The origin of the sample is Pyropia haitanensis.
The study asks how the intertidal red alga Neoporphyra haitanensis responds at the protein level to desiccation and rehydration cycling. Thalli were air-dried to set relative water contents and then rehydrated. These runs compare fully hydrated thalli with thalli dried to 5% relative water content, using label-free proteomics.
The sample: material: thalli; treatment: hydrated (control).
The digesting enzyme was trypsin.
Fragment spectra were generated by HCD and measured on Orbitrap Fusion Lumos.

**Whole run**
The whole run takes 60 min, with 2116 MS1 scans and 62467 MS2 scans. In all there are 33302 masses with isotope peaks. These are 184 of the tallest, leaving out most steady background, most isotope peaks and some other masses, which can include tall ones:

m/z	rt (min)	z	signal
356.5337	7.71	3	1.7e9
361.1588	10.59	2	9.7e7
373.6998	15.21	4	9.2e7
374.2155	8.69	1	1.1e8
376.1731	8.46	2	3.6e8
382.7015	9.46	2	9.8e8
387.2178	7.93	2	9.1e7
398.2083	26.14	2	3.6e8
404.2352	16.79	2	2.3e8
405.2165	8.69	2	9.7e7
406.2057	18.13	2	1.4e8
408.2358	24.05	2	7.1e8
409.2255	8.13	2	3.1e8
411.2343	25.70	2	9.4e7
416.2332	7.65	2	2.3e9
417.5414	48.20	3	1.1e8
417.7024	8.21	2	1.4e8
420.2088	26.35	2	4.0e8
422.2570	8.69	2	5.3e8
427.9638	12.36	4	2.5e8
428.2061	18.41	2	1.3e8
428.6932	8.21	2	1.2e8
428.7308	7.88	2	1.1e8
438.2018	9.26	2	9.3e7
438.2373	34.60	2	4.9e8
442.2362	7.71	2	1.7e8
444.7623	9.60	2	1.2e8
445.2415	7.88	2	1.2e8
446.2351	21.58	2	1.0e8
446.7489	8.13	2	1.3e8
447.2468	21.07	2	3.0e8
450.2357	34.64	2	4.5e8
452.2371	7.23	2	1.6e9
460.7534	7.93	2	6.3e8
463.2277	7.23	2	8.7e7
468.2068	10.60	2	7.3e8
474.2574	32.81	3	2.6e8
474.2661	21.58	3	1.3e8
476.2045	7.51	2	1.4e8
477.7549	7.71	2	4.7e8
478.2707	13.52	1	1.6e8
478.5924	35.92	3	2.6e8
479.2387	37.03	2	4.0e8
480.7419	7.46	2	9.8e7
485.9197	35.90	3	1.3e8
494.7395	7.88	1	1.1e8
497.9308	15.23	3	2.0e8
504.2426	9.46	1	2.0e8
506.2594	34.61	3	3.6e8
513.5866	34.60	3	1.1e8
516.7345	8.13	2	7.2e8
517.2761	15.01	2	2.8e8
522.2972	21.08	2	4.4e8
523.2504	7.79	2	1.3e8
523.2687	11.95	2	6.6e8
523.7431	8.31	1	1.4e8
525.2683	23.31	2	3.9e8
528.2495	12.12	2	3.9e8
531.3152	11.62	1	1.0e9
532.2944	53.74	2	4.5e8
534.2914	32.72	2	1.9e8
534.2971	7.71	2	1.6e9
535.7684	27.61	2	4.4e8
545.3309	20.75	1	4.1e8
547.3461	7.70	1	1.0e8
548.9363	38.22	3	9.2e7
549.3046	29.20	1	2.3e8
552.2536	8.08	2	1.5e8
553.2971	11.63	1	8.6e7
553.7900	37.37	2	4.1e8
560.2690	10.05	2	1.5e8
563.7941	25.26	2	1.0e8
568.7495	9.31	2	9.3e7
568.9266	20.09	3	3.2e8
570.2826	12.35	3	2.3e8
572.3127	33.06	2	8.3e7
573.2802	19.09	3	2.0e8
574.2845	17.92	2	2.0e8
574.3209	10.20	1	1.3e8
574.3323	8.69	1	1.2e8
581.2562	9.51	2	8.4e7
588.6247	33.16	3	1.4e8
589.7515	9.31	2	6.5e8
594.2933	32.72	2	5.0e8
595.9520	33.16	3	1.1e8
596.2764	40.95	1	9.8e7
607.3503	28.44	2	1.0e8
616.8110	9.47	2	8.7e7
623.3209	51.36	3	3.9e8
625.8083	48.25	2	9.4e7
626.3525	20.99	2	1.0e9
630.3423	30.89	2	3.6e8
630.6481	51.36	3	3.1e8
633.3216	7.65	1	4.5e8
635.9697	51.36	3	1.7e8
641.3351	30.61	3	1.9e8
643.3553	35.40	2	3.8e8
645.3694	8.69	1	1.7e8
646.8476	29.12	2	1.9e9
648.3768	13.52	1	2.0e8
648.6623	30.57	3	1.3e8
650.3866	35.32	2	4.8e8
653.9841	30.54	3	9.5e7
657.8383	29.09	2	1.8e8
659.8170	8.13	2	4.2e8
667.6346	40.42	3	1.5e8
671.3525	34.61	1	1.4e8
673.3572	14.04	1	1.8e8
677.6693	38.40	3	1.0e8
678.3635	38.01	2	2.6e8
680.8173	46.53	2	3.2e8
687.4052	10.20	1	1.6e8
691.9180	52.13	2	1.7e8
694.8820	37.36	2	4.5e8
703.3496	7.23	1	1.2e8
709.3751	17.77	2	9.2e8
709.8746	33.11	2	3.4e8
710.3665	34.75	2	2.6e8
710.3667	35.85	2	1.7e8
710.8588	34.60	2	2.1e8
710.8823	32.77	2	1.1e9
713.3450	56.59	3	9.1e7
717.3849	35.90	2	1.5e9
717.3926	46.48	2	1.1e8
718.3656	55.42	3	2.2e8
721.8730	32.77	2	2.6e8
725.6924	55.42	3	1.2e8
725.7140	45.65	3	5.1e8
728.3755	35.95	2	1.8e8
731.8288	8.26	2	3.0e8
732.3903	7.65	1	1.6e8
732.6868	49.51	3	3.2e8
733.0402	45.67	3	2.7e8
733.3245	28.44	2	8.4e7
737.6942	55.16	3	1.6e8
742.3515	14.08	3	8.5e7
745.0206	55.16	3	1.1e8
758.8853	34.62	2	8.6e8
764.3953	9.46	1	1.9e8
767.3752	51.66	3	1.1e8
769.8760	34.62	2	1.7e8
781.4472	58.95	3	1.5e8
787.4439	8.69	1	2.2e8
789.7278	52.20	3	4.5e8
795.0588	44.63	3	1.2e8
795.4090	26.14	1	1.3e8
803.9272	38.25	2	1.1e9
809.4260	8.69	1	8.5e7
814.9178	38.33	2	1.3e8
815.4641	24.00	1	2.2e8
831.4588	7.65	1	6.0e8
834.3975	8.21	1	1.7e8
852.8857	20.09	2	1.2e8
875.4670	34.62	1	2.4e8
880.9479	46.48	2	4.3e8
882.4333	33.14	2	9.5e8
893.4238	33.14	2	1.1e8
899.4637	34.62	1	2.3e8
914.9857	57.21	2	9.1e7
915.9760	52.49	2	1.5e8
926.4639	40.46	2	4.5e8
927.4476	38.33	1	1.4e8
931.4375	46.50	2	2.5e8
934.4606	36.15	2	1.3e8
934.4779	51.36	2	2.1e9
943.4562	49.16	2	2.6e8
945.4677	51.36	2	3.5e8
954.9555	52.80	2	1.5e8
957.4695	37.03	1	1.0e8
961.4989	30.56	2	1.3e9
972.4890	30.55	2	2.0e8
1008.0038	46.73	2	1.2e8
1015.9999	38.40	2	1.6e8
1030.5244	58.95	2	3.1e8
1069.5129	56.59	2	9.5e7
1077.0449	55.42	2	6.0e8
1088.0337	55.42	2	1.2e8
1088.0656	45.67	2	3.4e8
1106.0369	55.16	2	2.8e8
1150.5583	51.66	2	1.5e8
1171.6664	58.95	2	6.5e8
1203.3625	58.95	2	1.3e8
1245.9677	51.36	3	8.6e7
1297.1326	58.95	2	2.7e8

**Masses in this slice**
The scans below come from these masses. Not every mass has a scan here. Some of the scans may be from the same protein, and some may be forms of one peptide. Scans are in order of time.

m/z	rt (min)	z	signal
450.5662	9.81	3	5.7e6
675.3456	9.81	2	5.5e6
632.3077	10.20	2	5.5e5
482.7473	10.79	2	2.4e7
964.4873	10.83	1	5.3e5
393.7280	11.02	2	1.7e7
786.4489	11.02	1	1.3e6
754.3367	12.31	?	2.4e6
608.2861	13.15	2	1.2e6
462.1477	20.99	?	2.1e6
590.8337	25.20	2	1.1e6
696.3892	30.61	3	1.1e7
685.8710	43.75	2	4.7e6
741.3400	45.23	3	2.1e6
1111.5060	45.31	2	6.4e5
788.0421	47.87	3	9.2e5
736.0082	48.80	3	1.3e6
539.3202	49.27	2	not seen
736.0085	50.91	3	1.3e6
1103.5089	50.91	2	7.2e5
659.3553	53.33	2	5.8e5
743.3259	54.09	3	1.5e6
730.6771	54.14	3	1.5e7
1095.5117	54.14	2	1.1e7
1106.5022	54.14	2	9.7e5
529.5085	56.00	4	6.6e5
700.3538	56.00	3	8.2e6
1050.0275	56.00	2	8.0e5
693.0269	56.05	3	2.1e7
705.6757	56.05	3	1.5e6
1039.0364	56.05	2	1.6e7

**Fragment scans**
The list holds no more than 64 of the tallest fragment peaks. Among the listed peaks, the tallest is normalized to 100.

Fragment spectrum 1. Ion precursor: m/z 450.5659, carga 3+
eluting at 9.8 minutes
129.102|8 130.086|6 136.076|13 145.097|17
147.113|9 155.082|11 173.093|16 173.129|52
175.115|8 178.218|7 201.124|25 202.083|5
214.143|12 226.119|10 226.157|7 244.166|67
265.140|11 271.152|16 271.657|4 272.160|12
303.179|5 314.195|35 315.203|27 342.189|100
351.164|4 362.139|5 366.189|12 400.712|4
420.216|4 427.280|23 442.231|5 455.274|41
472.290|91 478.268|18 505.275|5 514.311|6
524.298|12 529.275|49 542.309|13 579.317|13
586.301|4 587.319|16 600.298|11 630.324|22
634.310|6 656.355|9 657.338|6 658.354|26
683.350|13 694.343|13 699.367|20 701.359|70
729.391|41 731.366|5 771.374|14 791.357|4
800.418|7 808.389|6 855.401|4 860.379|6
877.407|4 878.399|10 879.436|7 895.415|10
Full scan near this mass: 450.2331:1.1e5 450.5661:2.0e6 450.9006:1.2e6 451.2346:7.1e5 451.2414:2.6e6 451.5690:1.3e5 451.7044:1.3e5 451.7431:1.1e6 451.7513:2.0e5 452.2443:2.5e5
Sequences that fit: {"RNAISNDTYAPK": "secure, 99%"}
From: Uncharacterized protein (I4F81_004135, A0ACC3BV56, Pyropia yezoensis)
Fragment ions: 129.10 (y1-H2O), 130.09 (y1-NH3), 136.08 (immonium Y), 147.11 (y1), 173.13 (int(IS-CO)), 201.12 (int(IS)), 202.08 (int(SN)), 226.16 (y2-H2O), 244.17 (y2), 271.15 (b2), 271.66 (b5++), 272.16 (int(AIS)), 314.20 (a3), 315.20 (y3), 342.19 (b3), 427.28 (a4), 455.27 (b4), 478.27 (y4), 514.31 (a5), 524.30 (b5-H2O), 542.31 (b5), 579.32 (y5), 656.36 (b6), 694.34 (y6), 771.37 (b7), 791.36 (y7-NH3), 808.39 (y7), 855.40 (b8-NH3), 877.41 (y8-H2O), 878.40 (y8-NH3), 895.42 (y8)

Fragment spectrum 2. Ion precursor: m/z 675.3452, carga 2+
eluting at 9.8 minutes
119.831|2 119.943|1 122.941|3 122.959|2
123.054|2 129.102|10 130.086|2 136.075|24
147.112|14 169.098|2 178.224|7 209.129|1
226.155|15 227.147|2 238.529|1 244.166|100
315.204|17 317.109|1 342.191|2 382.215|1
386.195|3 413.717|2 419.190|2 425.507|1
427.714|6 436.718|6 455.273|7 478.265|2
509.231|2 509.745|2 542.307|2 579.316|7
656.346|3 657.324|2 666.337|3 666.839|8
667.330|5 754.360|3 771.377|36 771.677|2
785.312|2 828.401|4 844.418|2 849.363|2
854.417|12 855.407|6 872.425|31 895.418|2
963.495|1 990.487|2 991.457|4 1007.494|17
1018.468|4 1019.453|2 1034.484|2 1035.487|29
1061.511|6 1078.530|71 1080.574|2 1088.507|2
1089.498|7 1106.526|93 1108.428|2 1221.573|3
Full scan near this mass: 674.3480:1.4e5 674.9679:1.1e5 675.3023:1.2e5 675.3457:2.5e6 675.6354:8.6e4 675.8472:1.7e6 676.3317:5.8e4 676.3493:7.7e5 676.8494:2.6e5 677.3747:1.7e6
The same neutral mass as scan 1, at another charge and at about the same time. Recurring here: scan 1's b6, b7, y1, y2, y3, y4, y5 and y8.
Sequences that fit: {"RNAISNDTYAPK": "secure, 99%"}
From: Uncharacterized protein (I4F81_004135, A0ACC3BV56, Pyropia yezoensis)
Fragment ions: 129.10 (y1-H2O), 130.09 (y1-NH3), 136.08 (immonium Y), 147.11 (y1), 169.10 (int(AP)), 226.16 (y2-H2O), 244.17 (y2), 315.20 (y3), 317.11 (int(SND)), 342.19 (b3), 386.20 (b7++), 427.71 (b8-H2O++), 436.72 (b8++), 455.27 (b4), 478.27 (y4), 542.31 (b5), 579.32 (y5), 656.35 (b6), 666.34 (parent-H2O++), 666.84 (parent-NH3++), 771.38 (b7), 854.42 (b8-H2O), 855.41 (b8-NH3), 872.43 (b8), 895.42 (y8), 990.49 (y9-H2O), 1007.49 (a9), 1018.47 (b9-NH3), 1035.49 (b9), 1078.53 (a10), 1088.51 (b10-H2O), 1089.50 (b10-NH3), 1106.53 (b10)

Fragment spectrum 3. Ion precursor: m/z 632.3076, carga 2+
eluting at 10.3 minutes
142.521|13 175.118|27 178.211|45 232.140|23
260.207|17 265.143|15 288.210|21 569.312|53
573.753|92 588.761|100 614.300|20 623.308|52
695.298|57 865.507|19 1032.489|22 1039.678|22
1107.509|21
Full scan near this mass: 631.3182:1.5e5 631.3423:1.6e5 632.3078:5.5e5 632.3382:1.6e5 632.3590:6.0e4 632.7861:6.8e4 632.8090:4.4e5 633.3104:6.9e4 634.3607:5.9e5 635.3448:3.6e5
Sequences that fit: unknown

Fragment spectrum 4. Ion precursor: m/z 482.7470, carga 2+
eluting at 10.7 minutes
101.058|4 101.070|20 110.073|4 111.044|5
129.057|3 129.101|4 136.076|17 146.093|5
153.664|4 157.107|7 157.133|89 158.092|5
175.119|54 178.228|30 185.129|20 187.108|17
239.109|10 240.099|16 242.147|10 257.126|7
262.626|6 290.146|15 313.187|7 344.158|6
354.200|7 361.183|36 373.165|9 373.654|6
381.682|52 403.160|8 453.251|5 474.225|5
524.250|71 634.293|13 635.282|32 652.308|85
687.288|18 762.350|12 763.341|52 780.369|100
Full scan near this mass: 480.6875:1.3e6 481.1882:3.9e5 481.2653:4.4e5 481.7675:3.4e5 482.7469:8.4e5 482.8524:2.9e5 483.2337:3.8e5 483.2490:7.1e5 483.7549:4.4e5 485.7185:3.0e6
Sequences that fit: {"ALQQYADR": "secure, 99%"}
From: Uncharacterized protein (I4F81_004135, A0ACC3BV56, Pyropia yezoensis)
Fragment ions: 101.07 (immonium Q), 136.08 (immonium Y), 157.11 (y1-H2O), 157.13 (a2), 158.09 (y1-NH3), 175.12 (y1), 185.13 (b2), 257.13 (int(QQ)), 262.63 (y4++), 290.15 (y2), 313.19 (b3), 344.16 (y3-NH3), 361.18 (y3), 381.68 (y6-H2O++), 474.23 (parent-NH3++), 524.25 (y4), 634.29 (y5-H2O), 635.28 (y5-NH3), 652.31 (y5), 762.35 (y6-H2O), 763.34 (y6-NH3), 780.37 (y6)

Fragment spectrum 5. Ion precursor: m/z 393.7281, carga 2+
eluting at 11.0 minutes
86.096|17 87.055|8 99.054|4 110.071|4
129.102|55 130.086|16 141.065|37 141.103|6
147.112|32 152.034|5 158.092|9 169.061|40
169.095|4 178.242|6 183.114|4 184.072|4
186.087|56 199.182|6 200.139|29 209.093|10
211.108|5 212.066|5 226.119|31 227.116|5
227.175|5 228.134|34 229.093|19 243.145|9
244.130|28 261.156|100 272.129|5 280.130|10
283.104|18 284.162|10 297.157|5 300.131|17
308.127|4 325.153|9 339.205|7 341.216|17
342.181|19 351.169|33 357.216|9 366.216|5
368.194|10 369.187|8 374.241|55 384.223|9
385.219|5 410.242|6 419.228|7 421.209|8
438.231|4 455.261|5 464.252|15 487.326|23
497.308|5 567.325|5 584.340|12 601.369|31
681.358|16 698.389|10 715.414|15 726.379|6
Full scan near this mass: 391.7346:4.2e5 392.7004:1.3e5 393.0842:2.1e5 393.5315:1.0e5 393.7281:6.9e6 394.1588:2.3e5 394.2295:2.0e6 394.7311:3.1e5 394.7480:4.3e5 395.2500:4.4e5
Sequences that fit: {"ANNLLNK": "secure, 99%"}
From: Uncharacterized protein (I4F81_004135, A0ACC3BV56, Pyropia yezoensis)
Fragment ions: 86.10 (immonium L/I), 87.06 (immonium N), 129.10 (y1-H2O), 130.09 (y1-NH3), 147.11 (y1), 158.09 (a2), 169.06 (b2-NH3), 186.09 (b2), 199.18 (int(LL-CO)), 200.14 (int(NL-CO)), 227.18 (int(LL)), 228.13 (int(NL)), 229.09 (int(NN)), 243.15 (y2-H2O), 244.13 (y2-NH3), 261.16 (y2), 283.10 (b3-NH3), 300.13 (b3), 341.22 (int(NLL)), 342.18 (int(NNL)), 357.22 (y3-NH3), 374.24 (y3), 385.22 (parent-NH3++), 455.26 (int(NNLL)), 487.33 (y4), 584.34 (y5-NH3), 601.37 (y5), 698.39 (y6-NH3), 715.41 (y6)

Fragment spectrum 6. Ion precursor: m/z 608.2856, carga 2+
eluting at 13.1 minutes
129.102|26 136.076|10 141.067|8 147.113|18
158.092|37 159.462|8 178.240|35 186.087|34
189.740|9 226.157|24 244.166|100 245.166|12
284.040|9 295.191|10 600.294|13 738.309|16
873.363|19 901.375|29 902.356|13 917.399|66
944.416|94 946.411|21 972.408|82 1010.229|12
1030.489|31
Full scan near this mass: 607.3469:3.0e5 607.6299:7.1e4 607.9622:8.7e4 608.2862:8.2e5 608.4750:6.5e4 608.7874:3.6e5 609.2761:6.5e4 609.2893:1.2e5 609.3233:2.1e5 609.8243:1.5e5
Against scan 2, the neutral mass is about 134.12 Da lighter. Recurring here: scan 2's y1 and y2. Moved by the same mass: that scan's b8 to 738.31 (b7 here), b9 to 901.38 (b8 here), b10 to 972.41 (b9 here).
Sequences that fit: {"NAISNDTYAPK plus a sodium ion in place of a proton (+21.982 Da), site not determined": "probable, 90%"}
From: Uncharacterized protein (I4F81_004135, A0ACC3BV56, Pyropia yezoensis)
Fragment ions: 129.10 (y1-H2O), 136.08 (immonium Y), 147.11 (y1), 158.09 (a2), 186.09 (b2), 226.16 (y2-H2O), 244.17 (y2), 738.31 (b7), 901.38 (b8), 917.40 (y8), 944.42 (a9), 972.41 (b9), 1030.49 (y9)

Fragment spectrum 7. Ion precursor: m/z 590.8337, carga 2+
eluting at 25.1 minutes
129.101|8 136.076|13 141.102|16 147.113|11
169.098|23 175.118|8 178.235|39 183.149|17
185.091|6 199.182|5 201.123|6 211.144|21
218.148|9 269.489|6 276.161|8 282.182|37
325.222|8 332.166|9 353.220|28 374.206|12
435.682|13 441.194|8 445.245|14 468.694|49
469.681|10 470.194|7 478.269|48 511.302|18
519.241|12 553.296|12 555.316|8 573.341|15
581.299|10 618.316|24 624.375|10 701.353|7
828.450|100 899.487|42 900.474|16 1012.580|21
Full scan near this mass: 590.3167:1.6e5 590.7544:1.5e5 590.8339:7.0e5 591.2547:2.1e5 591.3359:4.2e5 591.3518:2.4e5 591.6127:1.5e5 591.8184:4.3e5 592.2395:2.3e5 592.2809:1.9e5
Sequences that fit: {"APLAPIVQDEK": "secure, 99%"}
From: Uncharacterized protein (I4F81_006861, A0ACC3C365, Pyropia yezoensis)
Fragment ions: 129.10 (y1-H2O), 141.10 (a2), 147.11 (y1), 169.10 (b2), 183.15 (int(PL-CO)), 211.14 (int(PL)), 282.18 (b3), 353.22 (b4), 519.24 (y4), 553.30 (int(PIVQD)), 555.32 (y10++), 618.32 (y5), 828.45 (y7), 899.49 (y8), 1012.58 (y9)

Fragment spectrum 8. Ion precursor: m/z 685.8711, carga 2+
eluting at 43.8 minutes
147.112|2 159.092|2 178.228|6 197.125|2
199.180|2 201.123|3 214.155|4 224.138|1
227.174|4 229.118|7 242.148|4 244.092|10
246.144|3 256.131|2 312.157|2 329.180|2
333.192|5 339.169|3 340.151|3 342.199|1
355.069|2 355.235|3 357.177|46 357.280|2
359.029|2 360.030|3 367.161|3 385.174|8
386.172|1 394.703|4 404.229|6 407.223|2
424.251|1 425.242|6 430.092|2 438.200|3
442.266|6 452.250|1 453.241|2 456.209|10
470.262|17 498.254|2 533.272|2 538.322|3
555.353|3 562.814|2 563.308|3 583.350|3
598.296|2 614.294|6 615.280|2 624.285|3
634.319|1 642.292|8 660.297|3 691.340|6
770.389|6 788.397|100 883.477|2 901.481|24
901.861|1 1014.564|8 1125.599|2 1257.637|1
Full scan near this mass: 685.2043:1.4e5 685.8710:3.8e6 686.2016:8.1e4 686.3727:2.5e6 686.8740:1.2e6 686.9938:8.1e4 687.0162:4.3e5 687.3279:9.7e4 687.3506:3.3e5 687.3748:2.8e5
Sequences that fit: {"LDQLLPGTEAWK": "secure, 99%"}
From: Uncharacterized protein (I4F81_009576, A0ACC3CBB7, Pyropia yezoensis)
Fragment ions: 147.11 (y1), 159.09 (immonium W), 199.18 (int(LL-CO)), 201.12 (a2), 214.16 (int(QL-CO)), 227.17 (int(LL)), 229.12 (b2), 242.15 (int(QL)), 244.09 (int(DQ)), 256.13 (int(PGT)), 329.18 (a3), 333.19 (y2), 339.17 (b3-H2O), 340.15 (b3-NH3), 355.24 (int(QLL)), 357.18 (b3), 385.17 (int(PGTE)), 394.70 (y7++), 404.23 (y3), 442.27 (a4), 452.25 (b4-H2O), 453.24 (b4-NH3), 456.21 (int(PGTEA)), 470.26 (b4), 533.27 (y4), 555.35 (a5), 562.81 (y10-H2O++), 563.31 (y10-NH3++), 583.35 (b5), 634.32 (y5), 642.29 (int(PGTEAW)), 691.34 (y6), 770.39 (y7-H2O), 788.40 (y7), 883.48 (y8-H2O), 901.48 (y8), 1014.56 (y9), 1125.60 (y10-NH3), 1257.64 (y11)

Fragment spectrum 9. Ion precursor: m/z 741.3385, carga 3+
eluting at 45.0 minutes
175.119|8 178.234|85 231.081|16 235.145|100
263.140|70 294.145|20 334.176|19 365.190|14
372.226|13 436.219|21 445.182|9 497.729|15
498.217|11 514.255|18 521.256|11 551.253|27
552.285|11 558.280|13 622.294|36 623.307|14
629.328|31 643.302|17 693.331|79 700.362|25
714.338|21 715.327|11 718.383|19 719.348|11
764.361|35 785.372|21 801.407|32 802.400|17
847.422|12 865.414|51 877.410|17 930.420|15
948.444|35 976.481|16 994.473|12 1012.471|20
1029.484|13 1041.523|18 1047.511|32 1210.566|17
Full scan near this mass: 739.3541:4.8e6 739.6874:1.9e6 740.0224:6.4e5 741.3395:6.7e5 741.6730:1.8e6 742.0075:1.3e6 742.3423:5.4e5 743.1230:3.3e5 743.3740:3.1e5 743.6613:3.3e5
Sequences that fit: {"YVAPTSVEEAYM(ox)TAAADAAM(ox)K": "secure, 99%"}
From: Uncharacterized protein (I4F81_004135, A0ACC3BV56, Pyropia yezoensis)
Fragment ions: 235.15 (a2), 263.14 (b2), 294.15 (y2), 334.18 (b3), 365.19 (y3), 372.23 (y4-CH4SO), 436.22 (y4), 497.73 (y10-H2O++), 498.22 (y10-NH3++), 514.26 (int(PTSVE)), 551.25 (y5), 622.29 (y6), 629.33 (y7-CH4SO), 643.30 (int(PTSVEE)), 693.33 (y7), 700.36 (b7-H2O), 718.38 (b7), 764.36 (y8), 847.42 (b8), 865.41 (y9), 976.48 (b9), 1029.48 (b10-H2O), 1047.51 (b10), 1210.57 (b11)

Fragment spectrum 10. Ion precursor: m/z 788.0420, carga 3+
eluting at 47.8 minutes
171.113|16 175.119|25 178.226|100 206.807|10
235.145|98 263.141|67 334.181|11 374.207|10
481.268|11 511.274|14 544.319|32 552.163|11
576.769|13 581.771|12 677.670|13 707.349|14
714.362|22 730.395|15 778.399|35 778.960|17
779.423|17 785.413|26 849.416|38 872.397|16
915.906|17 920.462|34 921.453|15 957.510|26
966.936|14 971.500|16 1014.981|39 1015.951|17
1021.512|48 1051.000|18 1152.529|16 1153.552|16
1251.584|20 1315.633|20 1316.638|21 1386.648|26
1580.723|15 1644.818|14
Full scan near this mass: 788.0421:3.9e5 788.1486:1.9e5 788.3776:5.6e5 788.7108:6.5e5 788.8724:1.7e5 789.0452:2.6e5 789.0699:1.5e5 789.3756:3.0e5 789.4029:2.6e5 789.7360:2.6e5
Sequences that fit: {"YVAPTSVEEAYMTAAADAAM(ox)KR": "secure, 99%"}
From: Uncharacterized protein (I4F81_004135, A0ACC3BV56, Pyropia yezoensis)
Fragment ions: 171.11 (int(VA)), 175.12 (y1), 235.15 (a2), 263.14 (b2), 334.18 (b3), 576.77 (y11++), 707.35 (y6), 778.40 (y7), 849.42 (y8), 872.40 (y16++), 915.91 (y17++), 920.46 (y9), 957.51 (y10-CH4SO), 1014.98 (y19++), 1021.51 (y10), 1152.53 (y11), 1315.63 (y12), 1316.64 (y12 isotope), 1386.65 (y13)

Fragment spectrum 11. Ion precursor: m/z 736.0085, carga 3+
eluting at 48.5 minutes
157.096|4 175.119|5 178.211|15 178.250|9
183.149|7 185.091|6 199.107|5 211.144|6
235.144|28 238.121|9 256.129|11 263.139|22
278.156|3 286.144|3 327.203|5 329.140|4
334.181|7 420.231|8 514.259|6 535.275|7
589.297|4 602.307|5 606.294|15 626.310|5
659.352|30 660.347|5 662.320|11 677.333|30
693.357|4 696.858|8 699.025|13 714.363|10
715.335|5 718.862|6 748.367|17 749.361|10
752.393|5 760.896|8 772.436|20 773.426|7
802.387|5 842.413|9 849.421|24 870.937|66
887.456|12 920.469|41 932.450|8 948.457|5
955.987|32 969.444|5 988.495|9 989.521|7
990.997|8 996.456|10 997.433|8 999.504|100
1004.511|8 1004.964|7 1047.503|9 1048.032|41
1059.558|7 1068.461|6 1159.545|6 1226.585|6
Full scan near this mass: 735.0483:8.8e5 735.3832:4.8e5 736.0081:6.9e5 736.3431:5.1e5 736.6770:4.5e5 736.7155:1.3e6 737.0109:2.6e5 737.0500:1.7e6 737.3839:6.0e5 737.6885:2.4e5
Compared with scan 9, the neutral mass is about 15.99 Da lighter. Recurring here: scan 9's b2, b3 and b10. Moved by the same mass: that scan's y2 to 278.16, y4 to 420.23, y6 to 606.29, y7 to 677.33, y8 to 748.37.
Sequences that fit: {"YVAPTSVEEAYM(ox)TAAADAAMK": "secure, 99%"}
From: Uncharacterized protein (I4F81_004135, A0ACC3BV56, Pyropia yezoensis)
Fragment ions: 235.14 (a2), 263.14 (b2), 278.16 (y2), 286.14 (int(PTS)), 334.18 (b3), 420.23 (y4), 606.29 (y6), 677.33 (y7), 748.37 (y8), 849.42 (y9), 996.46 (y10), 1047.50 (b10)

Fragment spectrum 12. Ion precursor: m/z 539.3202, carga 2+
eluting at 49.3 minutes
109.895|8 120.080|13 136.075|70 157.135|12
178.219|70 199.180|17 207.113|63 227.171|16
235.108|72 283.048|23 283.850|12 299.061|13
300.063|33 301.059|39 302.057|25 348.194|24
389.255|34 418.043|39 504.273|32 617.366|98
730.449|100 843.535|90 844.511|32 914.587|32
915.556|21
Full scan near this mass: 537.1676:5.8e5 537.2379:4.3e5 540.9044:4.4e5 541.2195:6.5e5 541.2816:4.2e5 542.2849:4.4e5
Sequences that fit: {"YALLLDTIR": "secure, 99%"}
From: Uncharacterized protein (I4F81_008685, A0ACC3C859, Pyropia yezoensis)
Fragment ions: 136.08 (immonium Y), 207.11 (a2), 235.11 (b2), 348.19 (b3), 389.26 (y3), 504.27 (y4), 617.37 (y5), 730.45 (y6), 843.54 (y7)

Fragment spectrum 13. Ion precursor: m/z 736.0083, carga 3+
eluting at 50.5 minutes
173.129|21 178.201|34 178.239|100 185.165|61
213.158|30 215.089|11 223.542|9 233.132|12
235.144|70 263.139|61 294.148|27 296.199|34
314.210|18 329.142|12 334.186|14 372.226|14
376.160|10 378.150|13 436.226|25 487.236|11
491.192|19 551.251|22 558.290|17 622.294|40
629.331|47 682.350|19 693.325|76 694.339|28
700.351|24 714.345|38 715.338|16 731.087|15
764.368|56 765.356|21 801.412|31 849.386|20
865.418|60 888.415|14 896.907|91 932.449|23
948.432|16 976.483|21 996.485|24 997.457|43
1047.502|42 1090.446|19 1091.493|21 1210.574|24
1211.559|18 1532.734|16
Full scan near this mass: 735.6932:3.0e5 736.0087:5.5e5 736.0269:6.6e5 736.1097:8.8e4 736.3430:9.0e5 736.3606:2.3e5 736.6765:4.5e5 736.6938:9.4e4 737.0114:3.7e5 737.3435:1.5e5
Compared with scan 9, this peptide measures about 15.99 Da lighter. The peaks in common include scan 9's b11, y2, y4, y5, y6, y7, y8 and y9.
Sequences that fit: {"YVAPTSVEEAYMTAAADAAM(ox)K": "secure, 99%"}
From: Uncharacterized protein (I4F81_004135, A0ACC3BV56, Pyropia yezoensis)
Fragment ions: 235.14 (a2), 263.14 (b2), 294.15 (y2), 372.23 (y4-CH4SO), 436.23 (y4), 551.25 (y5), 558.29 (y6-CH4SO), 622.29 (y6), 629.33 (y7-CH4SO), 693.33 (y7), 764.37 (y8), 801.41 (y9-CH4SO), 865.42 (y9), 888.42 (y17++), 932.45 (y10-CH4SO), 976.48 (b9), 1047.50 (b10), 1210.57 (b11)

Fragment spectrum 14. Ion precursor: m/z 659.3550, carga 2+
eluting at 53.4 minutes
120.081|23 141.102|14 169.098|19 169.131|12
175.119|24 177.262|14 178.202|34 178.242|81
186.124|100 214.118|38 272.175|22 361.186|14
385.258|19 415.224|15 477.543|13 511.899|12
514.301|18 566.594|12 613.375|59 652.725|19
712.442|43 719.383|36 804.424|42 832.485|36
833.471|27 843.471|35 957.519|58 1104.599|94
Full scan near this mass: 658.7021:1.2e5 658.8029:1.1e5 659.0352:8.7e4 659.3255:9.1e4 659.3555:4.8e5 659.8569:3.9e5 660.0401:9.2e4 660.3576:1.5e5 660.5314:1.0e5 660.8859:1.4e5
Sequences that fit: {"NVFNMVVEIPR": "secure, 99%"}
From: Uncharacterized protein (I4F81_006861, A0ACC3C365, Pyropia yezoensis)
Fragment ions: 120.08 (immonium F), 175.12 (y1), 186.12 (a2), 214.12 (b2), 272.18 (y2), 361.19 (b3), 385.26 (y3), 514.30 (y4), 613.38 (y5), 712.44 (y6), 843.47 (y7), 957.52 (y8), 1104.60 (y9)

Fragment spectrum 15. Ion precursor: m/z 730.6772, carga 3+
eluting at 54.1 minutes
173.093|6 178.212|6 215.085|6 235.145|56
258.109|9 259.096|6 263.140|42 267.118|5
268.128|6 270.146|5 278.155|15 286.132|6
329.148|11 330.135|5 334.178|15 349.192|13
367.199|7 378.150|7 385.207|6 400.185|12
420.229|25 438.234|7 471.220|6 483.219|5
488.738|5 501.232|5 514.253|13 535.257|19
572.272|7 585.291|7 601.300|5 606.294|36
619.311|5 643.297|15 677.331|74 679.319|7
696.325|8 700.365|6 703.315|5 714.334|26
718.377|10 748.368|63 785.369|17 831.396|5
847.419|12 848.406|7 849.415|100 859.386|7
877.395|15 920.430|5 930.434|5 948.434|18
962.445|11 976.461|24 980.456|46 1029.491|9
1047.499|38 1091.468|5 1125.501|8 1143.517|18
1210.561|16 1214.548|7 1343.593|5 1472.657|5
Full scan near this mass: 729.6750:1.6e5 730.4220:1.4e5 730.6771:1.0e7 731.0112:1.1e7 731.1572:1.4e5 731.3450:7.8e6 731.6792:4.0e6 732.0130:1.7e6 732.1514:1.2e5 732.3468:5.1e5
Against scan 13, this peptide measures about 15.99 Da lighter. Recurring here: scan 13's b2, b9, b10 and b11. Shifted by that mass: scan 13's y2 to 278.16, y4 to 420.23, y5 to 535.26, y6 to 606.29, y7 to 677.33.
Sequences that fit: {"YVAPTSVEEAYMTAAADAAMK": "secure, 99%"}
From: Uncharacterized protein (I4F81_004135, A0ACC3BV56, Pyropia yezoensis)
Fragment ions: 173.09 (int(TA)), 235.15 (a2), 258.11 (int(AAD)), 259.10 (int(EE)), 263.14 (b2), 268.13 (y5++), 270.15 (int(APT)), 278.16 (y2), 329.15 (int(AAAD)), 334.18 (b3), 349.19 (y3), 385.21 (int(PTSV)), 420.23 (y4), 514.25 (int(PTSVE)), 535.26 (y5), 572.27 (y11++), 601.30 (b6-H2O), 606.29 (y6), 619.31 (b6), 643.30 (y19+++), 677.33 (y7), 700.37 (b7-H2O), 718.38 (b7), 748.37 (y8), 831.40 (y9-H2O), 847.42 (b8), 849.42 (y9), 962.45 (y10-H2O), 976.46 (b9), 980.46 (y10), 1029.49 (b10-H2O), 1047.50 (b10), 1125.50 (y11-H2O), 1143.52 (y11), 1210.56 (b11), 1214.55 (y12), 1343.59 (y13), 1472.66 (y14)

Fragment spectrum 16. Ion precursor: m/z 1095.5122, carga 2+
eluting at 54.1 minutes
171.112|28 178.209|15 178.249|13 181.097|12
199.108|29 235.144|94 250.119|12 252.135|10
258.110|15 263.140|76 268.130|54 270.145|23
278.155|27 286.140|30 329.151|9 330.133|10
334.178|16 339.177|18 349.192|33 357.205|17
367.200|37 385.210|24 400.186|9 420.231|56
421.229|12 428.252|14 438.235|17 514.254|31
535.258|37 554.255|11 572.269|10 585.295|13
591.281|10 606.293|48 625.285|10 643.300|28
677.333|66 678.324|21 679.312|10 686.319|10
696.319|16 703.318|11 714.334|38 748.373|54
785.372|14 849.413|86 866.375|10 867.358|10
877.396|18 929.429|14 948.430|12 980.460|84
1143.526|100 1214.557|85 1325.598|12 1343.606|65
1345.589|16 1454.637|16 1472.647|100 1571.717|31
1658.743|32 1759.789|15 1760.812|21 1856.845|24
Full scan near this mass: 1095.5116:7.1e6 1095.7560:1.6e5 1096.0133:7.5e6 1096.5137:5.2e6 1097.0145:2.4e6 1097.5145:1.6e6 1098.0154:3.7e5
Same neutral mass as scan 15, at another charge and at about the same time. The peaks in common include scan 15's y8, y9, y10, y11, y11++, y12, y13 and y14.
Sequences that fit: {"YVAPTSVEEAYMTAAADAAMK": "secure, 99%"}
From: Uncharacterized protein (I4F81_004135, A0ACC3BV56, Pyropia yezoensis)
Fragment ions: 171.11 (int(VA)), 181.10 (int(PT-H2O)), 199.11 (int(PT)), 235.14 (a2), 252.14 (int(APT-H2O)), 258.11 (int(AAD)), 263.14 (b2), 268.13 (int(PTS-H2O)), 270.15 (int(APT)), 278.16 (y2), 286.14 (int(PTS)), 330.13 (int(EEA)), 334.18 (b3), 349.19 (y3), 385.21 (int(PTSV)), 420.23 (y4), 514.25 (int(PTSVE)), 535.26 (y5), 572.27 (y11++), 606.29 (y6), 643.30 (int(PTSVEE)), 677.33 (y7), 748.37 (y8), 849.41 (y9), 980.46 (y10), 1143.53 (y11), 1214.56 (y12), 1325.60 (y13-H2O), 1343.61 (y13), 1454.64 (y14-H2O), 1472.65 (y14), 1571.72 (y15), 1658.74 (y16), 1759.79 (y17), 1856.85 (y18)

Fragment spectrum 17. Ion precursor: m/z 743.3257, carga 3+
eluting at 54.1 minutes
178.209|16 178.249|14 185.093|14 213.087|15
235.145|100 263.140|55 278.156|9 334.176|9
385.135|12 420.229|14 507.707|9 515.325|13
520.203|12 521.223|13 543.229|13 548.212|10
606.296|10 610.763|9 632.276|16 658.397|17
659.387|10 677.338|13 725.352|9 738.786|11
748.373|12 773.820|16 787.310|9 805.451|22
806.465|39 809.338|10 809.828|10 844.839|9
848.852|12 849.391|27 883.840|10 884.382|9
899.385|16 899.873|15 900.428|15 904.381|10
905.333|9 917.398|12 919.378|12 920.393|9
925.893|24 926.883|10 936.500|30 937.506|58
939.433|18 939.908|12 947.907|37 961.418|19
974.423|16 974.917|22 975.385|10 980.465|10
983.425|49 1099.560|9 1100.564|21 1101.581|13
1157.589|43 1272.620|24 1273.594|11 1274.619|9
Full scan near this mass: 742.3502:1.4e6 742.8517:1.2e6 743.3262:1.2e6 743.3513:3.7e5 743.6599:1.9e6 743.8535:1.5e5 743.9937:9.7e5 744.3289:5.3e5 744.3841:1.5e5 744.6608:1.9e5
Against scan 16, the neutral mass is about 37.95 Da heavier. Recurring here: that scan's b2, b3, y2, y4, y6, y7, y8 and y10.
Sequences that fit: {"YVAPTSVEEAYMTAAADAAMK plus a calcium ion in place of two protons (+37.947 Da), site not determined": "probable, 90%"}
From: Uncharacterized protein (I4F81_004135, A0ACC3BV56, Pyropia yezoensis)
Fragment ions: 235.15 (a2), 263.14 (b2), 278.16 (y2), 334.18 (b3), 420.23 (y4), 606.30 (y6), 632.28 (y18+++), 677.34 (y7), 748.37 (y8), 848.85 (y16++), 899.39 (y17++), 947.91 (y18++), 974.42 (y19-H2O++), 974.92 (y19-NH3++), 980.47 (y10), 983.43 (y19++)

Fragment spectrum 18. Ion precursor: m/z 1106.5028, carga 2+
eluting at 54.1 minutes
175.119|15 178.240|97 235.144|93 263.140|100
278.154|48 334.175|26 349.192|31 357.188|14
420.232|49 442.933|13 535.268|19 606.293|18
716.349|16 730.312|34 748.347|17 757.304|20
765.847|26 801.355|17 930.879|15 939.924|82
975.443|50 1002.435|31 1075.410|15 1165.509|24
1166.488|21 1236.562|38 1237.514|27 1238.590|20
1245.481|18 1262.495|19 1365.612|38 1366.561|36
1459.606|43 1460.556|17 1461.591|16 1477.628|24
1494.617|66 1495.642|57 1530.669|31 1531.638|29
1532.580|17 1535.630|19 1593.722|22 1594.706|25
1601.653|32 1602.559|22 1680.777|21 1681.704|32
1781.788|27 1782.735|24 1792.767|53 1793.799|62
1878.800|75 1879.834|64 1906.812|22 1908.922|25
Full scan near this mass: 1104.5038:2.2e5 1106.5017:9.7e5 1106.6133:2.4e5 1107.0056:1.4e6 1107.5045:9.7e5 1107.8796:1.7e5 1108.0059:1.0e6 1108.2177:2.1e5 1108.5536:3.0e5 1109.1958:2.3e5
Sequences that fit: {"YVAPTSVEEAYMTAAADAAMK + a sodium ion in place of a proton (+21.982 Da) (site open)": "uncertain, 40%"}
From: Uncharacterized protein (I4F81_004135, A0ACC3BV56, Pyropia yezoensis), if the peptide is right
Fragment ions: 235.14 (a2), 263.14 (b2), 278.15 (y2), 334.18 (b3), 349.19 (y3), 420.23 (y4), 939.92 (y18++), 975.44 (y19++), 1002.44 (y10), 1165.51 (y11), 1494.62 (y14), 1781.79 (y17), 1792.77 (b17), 1878.80 (y18)

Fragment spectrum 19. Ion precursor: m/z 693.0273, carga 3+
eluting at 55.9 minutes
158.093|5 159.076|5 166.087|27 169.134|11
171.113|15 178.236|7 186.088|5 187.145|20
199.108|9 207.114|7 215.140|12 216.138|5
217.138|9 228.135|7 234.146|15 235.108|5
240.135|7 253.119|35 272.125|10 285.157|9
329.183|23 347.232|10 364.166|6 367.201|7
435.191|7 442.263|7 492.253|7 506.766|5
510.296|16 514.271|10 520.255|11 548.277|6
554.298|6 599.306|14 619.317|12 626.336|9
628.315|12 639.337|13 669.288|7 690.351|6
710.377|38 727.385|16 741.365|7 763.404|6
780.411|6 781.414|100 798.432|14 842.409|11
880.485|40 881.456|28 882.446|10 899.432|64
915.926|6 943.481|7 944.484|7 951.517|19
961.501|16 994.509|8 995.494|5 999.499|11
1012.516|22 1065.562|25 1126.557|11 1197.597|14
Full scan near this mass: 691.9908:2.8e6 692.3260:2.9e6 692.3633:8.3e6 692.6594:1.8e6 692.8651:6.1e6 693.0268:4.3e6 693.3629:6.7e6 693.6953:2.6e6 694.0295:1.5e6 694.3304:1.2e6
Sequences that fit: {"TPPAFGGIDGVNAVAAEYLSK": "secure, 99%"}
From: Uncharacterized protein (I4F81_004135, A0ACC3BV56, Pyropia yezoensis)
Fragment ions: 158.09 (int(NA-CO)), 171.11 (a2), 186.09 (int(NA)), 199.11 (b2), 216.14 (y2-H2O), 228.14 (int(GGI)), 234.15 (y2), 272.13 (int(DGV)), 285.16 (int(VNA)), 347.23 (y3), 367.20 (b4), 435.19 (int(AAEY)), 510.30 (y4), 514.27 (b5), 628.32 (b7), 639.34 (y5), 710.38 (y6), 763.40 (y7-H2O), 781.41 (y7), 880.49 (y8), 882.45 (y18-H2O++), 951.52 (y9), 994.51 (b11-H2O), 1012.52 (b11), 1065.56 (y10), 1126.56 (b12), 1197.60 (b13)

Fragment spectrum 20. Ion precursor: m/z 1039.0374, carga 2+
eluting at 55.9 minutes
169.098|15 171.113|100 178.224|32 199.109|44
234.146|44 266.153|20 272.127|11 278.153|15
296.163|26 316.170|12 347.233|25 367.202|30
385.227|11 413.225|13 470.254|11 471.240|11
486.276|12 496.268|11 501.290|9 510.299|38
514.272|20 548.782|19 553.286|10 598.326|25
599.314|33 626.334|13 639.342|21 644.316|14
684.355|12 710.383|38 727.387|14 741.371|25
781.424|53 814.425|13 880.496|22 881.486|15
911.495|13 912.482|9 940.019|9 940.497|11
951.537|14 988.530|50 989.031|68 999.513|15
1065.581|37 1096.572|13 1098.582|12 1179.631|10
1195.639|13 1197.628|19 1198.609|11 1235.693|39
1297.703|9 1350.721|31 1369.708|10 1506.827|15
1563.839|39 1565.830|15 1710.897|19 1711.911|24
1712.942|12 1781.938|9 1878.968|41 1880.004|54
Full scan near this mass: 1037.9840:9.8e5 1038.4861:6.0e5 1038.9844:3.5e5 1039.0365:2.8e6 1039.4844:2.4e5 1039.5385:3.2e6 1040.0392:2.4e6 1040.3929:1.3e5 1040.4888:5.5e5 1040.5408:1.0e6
Same neutral mass as scan 19, in a different charge state and at about the same time. Shared peaks include that scan's y3, y4, y5, y6, y7, y8, y9 and y10.
Sequences that fit: {"TPPAFGGIDGVNAVAAEYLSK": "secure, 99%"}
From: Uncharacterized protein (I4F81_004135, A0ACC3BV56, Pyropia yezoensis)
Fragment ions: 171.11 (a2), 199.11 (b2), 234.15 (y2), 266.15 (int(PPA)), 272.13 (int(DGV)), 278.15 (b3-H2O), 296.16 (b3), 316.17 (int(PAF)), 347.23 (y3), 367.20 (b4), 413.23 (int(PPAF)), 486.28 (a5), 496.27 (b5-H2O), 510.30 (y4), 514.27 (b5), 553.29 (b6-H2O), 639.34 (y5), 710.38 (y6), 781.42 (y7), 880.50 (y8), 951.54 (y9), 988.53 (y20++), 989.03 (y20++ isotope), 1065.58 (y10), 1197.63 (b13), 1506.83 (y15), 1563.84 (y16), 1710.90 (y17), 1711.91 (y17 isotope), 1781.94 (y18), 1878.97 (y19)

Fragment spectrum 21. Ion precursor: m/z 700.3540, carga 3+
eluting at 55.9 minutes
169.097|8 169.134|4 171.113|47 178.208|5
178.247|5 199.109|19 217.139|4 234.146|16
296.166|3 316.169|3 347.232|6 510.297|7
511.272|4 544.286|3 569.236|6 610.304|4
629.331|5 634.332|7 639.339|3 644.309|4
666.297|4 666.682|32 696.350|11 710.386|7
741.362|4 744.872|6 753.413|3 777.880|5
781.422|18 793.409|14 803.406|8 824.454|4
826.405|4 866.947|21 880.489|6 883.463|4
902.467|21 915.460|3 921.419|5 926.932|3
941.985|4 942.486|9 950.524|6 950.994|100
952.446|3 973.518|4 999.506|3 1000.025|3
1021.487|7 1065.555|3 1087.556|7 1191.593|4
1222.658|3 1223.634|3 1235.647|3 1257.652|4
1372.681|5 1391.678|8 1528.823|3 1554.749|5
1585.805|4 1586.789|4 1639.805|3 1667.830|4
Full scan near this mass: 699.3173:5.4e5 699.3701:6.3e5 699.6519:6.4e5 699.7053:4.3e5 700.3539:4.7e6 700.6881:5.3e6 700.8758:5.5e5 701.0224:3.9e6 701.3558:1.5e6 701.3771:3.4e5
Against scan 20, this peptide measures about 21.98 Da heavier. The peaks in common include scan 20's b3, y2, y3, y4, y5, y6, y7 and y8. Shifted by that mass, divided by the ion's charge: scan 20's y16 to 1585.81, y20++ to 999.51.
Sequences that fit: {"TPPAFGGIDGVNAVAAEYLSK, carrying a sodium ion in place of a proton (+21.982 Da) at an undetermined site": "probable, 90%"}
From: Uncharacterized protein (I4F81_004135, A0ACC3BV56, Pyropia yezoensis)
Fragment ions: 171.11 (a2), 199.11 (b2), 234.15 (y2), 296.17 (b3), 316.17 (int(PAF)), 347.23 (y3), 510.30 (y4), 610.30 (b7-H2O), 639.34 (y5), 710.39 (y6), 781.42 (y7), 793.41 (y16++), 866.95 (y17++), 880.49 (y8), 902.47 (y18++), 941.99 (y19-H2O++), 942.49 (y19-NH3++), 950.99 (y19++), 999.51 (y20++), 1065.56 (y10), 1372.68 (b15-NH3), 1585.81 (y16)

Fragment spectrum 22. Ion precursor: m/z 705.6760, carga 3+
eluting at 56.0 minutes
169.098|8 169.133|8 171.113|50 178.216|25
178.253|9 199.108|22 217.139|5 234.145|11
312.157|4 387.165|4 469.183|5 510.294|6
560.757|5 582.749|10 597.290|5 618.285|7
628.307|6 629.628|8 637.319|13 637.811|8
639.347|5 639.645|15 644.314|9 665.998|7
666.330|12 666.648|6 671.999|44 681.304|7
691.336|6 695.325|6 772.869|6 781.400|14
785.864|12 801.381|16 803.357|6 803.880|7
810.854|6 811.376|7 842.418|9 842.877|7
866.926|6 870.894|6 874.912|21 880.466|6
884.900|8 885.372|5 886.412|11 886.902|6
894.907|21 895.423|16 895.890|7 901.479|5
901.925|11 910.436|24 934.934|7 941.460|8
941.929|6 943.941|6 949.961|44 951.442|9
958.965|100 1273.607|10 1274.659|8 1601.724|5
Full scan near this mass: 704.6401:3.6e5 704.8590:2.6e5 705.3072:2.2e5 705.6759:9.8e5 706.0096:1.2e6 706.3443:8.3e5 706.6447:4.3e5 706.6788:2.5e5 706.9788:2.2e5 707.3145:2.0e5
Compared with scan 20, the neutral mass is about 37.95 Da heavier. Shared peaks include that scan's b2, y2, y4 and y5.
Sequences that fit: {"TPPAFGGIDGVNAVAAEYLSK with a calcium ion in place of two protons (+37.947 Da) (unlocalised)": "probable, 90%"}
From: Uncharacterized protein (I4F81_004135, A0ACC3BV56, Pyropia yezoensis)
Fragment ions: 169.10 (int(PA)), 171.11 (a2), 199.11 (b2), 234.15 (y2), 510.29 (y4), 628.31 (b7), 639.35 (y5), 639.65 (y19+++), 772.87 (y15++), 781.40 (y7), 801.38 (y16++), 874.91 (y17++), 880.47 (y8), 901.93 (y18-NH3++), 910.44 (y18++), 949.96 (y19-H2O++), 958.97 (y19++), 1601.72 (y16)

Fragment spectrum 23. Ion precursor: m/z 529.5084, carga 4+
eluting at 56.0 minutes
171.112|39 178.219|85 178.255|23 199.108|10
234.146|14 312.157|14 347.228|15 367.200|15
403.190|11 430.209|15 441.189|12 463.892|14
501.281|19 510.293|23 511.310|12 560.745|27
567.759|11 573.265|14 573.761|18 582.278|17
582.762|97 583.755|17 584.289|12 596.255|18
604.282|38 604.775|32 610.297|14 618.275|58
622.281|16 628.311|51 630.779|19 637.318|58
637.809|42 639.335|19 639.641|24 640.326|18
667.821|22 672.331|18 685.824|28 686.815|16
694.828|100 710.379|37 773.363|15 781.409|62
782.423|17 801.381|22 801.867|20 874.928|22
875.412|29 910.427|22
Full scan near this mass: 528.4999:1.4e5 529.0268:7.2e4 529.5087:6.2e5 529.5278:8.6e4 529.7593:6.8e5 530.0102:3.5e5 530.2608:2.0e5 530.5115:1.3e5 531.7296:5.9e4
The same neutral mass as scan 22, at another charge and at about the same time. Recurring here: scan 22's b7, y2, y4, y5, y7, y16++, y17++ and y18++.
Sequences that fit: {"TPPAFGGIDGVNAVAAEYLSK, carrying a calcium ion in place of two protons (+37.947 Da) at an undetermined site": "probable, 90%"}
From: Uncharacterized protein (I4F81_004135, A0ACC3BV56, Pyropia yezoensis)
Fragment ions: 171.11 (a2), 199.11 (b2), 234.15 (y2), 347.23 (y3), 367.20 (b4), 430.21 (int(PAFGG)), 510.29 (y4), 610.30 (b7-H2O), 628.31 (b7), 639.34 (y5), 710.38 (y6), 781.41 (y7), 801.38 (y16++), 874.93 (y17++), 910.43 (y18++)

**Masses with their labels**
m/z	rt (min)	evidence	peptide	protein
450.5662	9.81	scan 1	RNAISNDTYAPK	Uncharacterized protein (A0ACC3BV56)
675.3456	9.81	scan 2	RNAISNDTYAPK	Uncharacterized protein (A0ACC3BV56)
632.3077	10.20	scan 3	unlabelled	-
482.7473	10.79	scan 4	ALQQYADR	Uncharacterized protein (A0ACC3BV56)
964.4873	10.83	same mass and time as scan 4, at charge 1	ALQQYADR	Uncharacterized protein (A0ACC3BV56)
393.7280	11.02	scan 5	ANNLLNK	Uncharacterized protein (A0ACC3BV56)
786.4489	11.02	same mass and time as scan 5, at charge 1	ANNLLNK	Uncharacterized protein (A0ACC3BV56)
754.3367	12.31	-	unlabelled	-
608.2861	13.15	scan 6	NAISNDTYAPK with a sodium ion in place of a proton (+21.982 Da) (unlocalised)	Uncharacterized protein (A0ACC3BV56)
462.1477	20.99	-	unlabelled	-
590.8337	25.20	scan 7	APLAPIVQDEK	Uncharacterized protein (A0ACC3C365)
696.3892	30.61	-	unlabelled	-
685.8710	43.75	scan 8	LDQLLPGTEAWK	Uncharacterized protein (A0ACC3CBB7)
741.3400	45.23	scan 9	YVAPTSVEEAYM(ox)TAAADAAM(ox)K	Uncharacterized protein (A0ACC3BV56)
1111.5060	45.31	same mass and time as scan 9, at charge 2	YVAPTSVEEAYM(ox)TAAADAAM(ox)K	Uncharacterized protein (A0ACC3BV56)
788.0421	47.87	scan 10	YVAPTSVEEAYMTAAADAAM(ox)KR	Uncharacterized protein (A0ACC3BV56)
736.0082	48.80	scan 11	YVAPTSVEEAYM(ox)TAAADAAMK	Uncharacterized protein (A0ACC3BV56)
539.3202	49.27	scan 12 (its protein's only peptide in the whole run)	YALLLDTIR	Uncharacterized protein (A0ACC3C859) (rests on one peptide)
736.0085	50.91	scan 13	YVAPTSVEEAYMTAAADAAM(ox)K	Uncharacterized protein (A0ACC3BV56)
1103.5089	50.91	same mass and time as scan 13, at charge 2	YVAPTSVEEAYMTAAADAAM(ox)K	Uncharacterized protein (A0ACC3BV56)
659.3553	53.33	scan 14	NVFNMVVEIPR	Uncharacterized protein (A0ACC3C365)
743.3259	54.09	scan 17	YVAPTSVEEAYMTAAADAAMK plus a calcium ion in place of two protons (+37.947 Da), site not determined	Uncharacterized protein (A0ACC3BV56)
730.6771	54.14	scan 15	YVAPTSVEEAYMTAAADAAMK	Uncharacterized protein (A0ACC3BV56)
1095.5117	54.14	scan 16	YVAPTSVEEAYMTAAADAAMK	Uncharacterized protein (A0ACC3BV56)
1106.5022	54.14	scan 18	YVAPTSVEEAYMTAAADAAMK plus a sodium ion in place of a proton (+21.982 Da), site not determined (only a guess)	Uncharacterized protein (A0ACC3BV56), if the peptide is right
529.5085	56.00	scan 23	TPPAFGGIDGVNAVAAEYLSK with a calcium ion in place of two protons (+37.947 Da) (unlocalised)	Uncharacterized protein (A0ACC3BV56)
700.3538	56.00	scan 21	TPPAFGGIDGVNAVAAEYLSK, carrying a sodium ion in place of a proton (+21.982 Da) at an undetermined site	Uncharacterized protein (A0ACC3BV56)
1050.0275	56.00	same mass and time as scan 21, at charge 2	TPPAFGGIDGVNAVAAEYLSK plus a sodium ion in place of a proton (+21.982 Da), site not determined	Uncharacterized protein (A0ACC3BV56)
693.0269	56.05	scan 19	TPPAFGGIDGVNAVAAEYLSK	Uncharacterized protein (A0ACC3BV56)
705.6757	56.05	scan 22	TPPAFGGIDGVNAVAAEYLSK + a calcium ion in place of two protons (+37.947 Da) (site open)	Uncharacterized protein (A0ACC3BV56)
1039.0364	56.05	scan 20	TPPAFGGIDGVNAVAAEYLSK	Uncharacterized protein (A0ACC3BV56)

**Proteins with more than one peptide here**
- Scans 1, 2, 4, 5, 6, 9, 10, 11, 13, 15, 16, 17, 19, 20, 21, 22 and 23: 7 peptides of Uncharacterized protein (I4F81_004135, A0ACC3BV56, Pyropia yezoensis). These scans cover residues 38-49, 75-81, 92-99, 216-237 and 243-263 of its 312 residues. Scan 18 may belong here too.
- Scans 7 and 14: 2 peptides of Uncharacterized protein (I4F81_006861, A0ACC3C365, Pyropia yezoensis). These scans cover residues 59-69 and 81-91 of its 660 residues.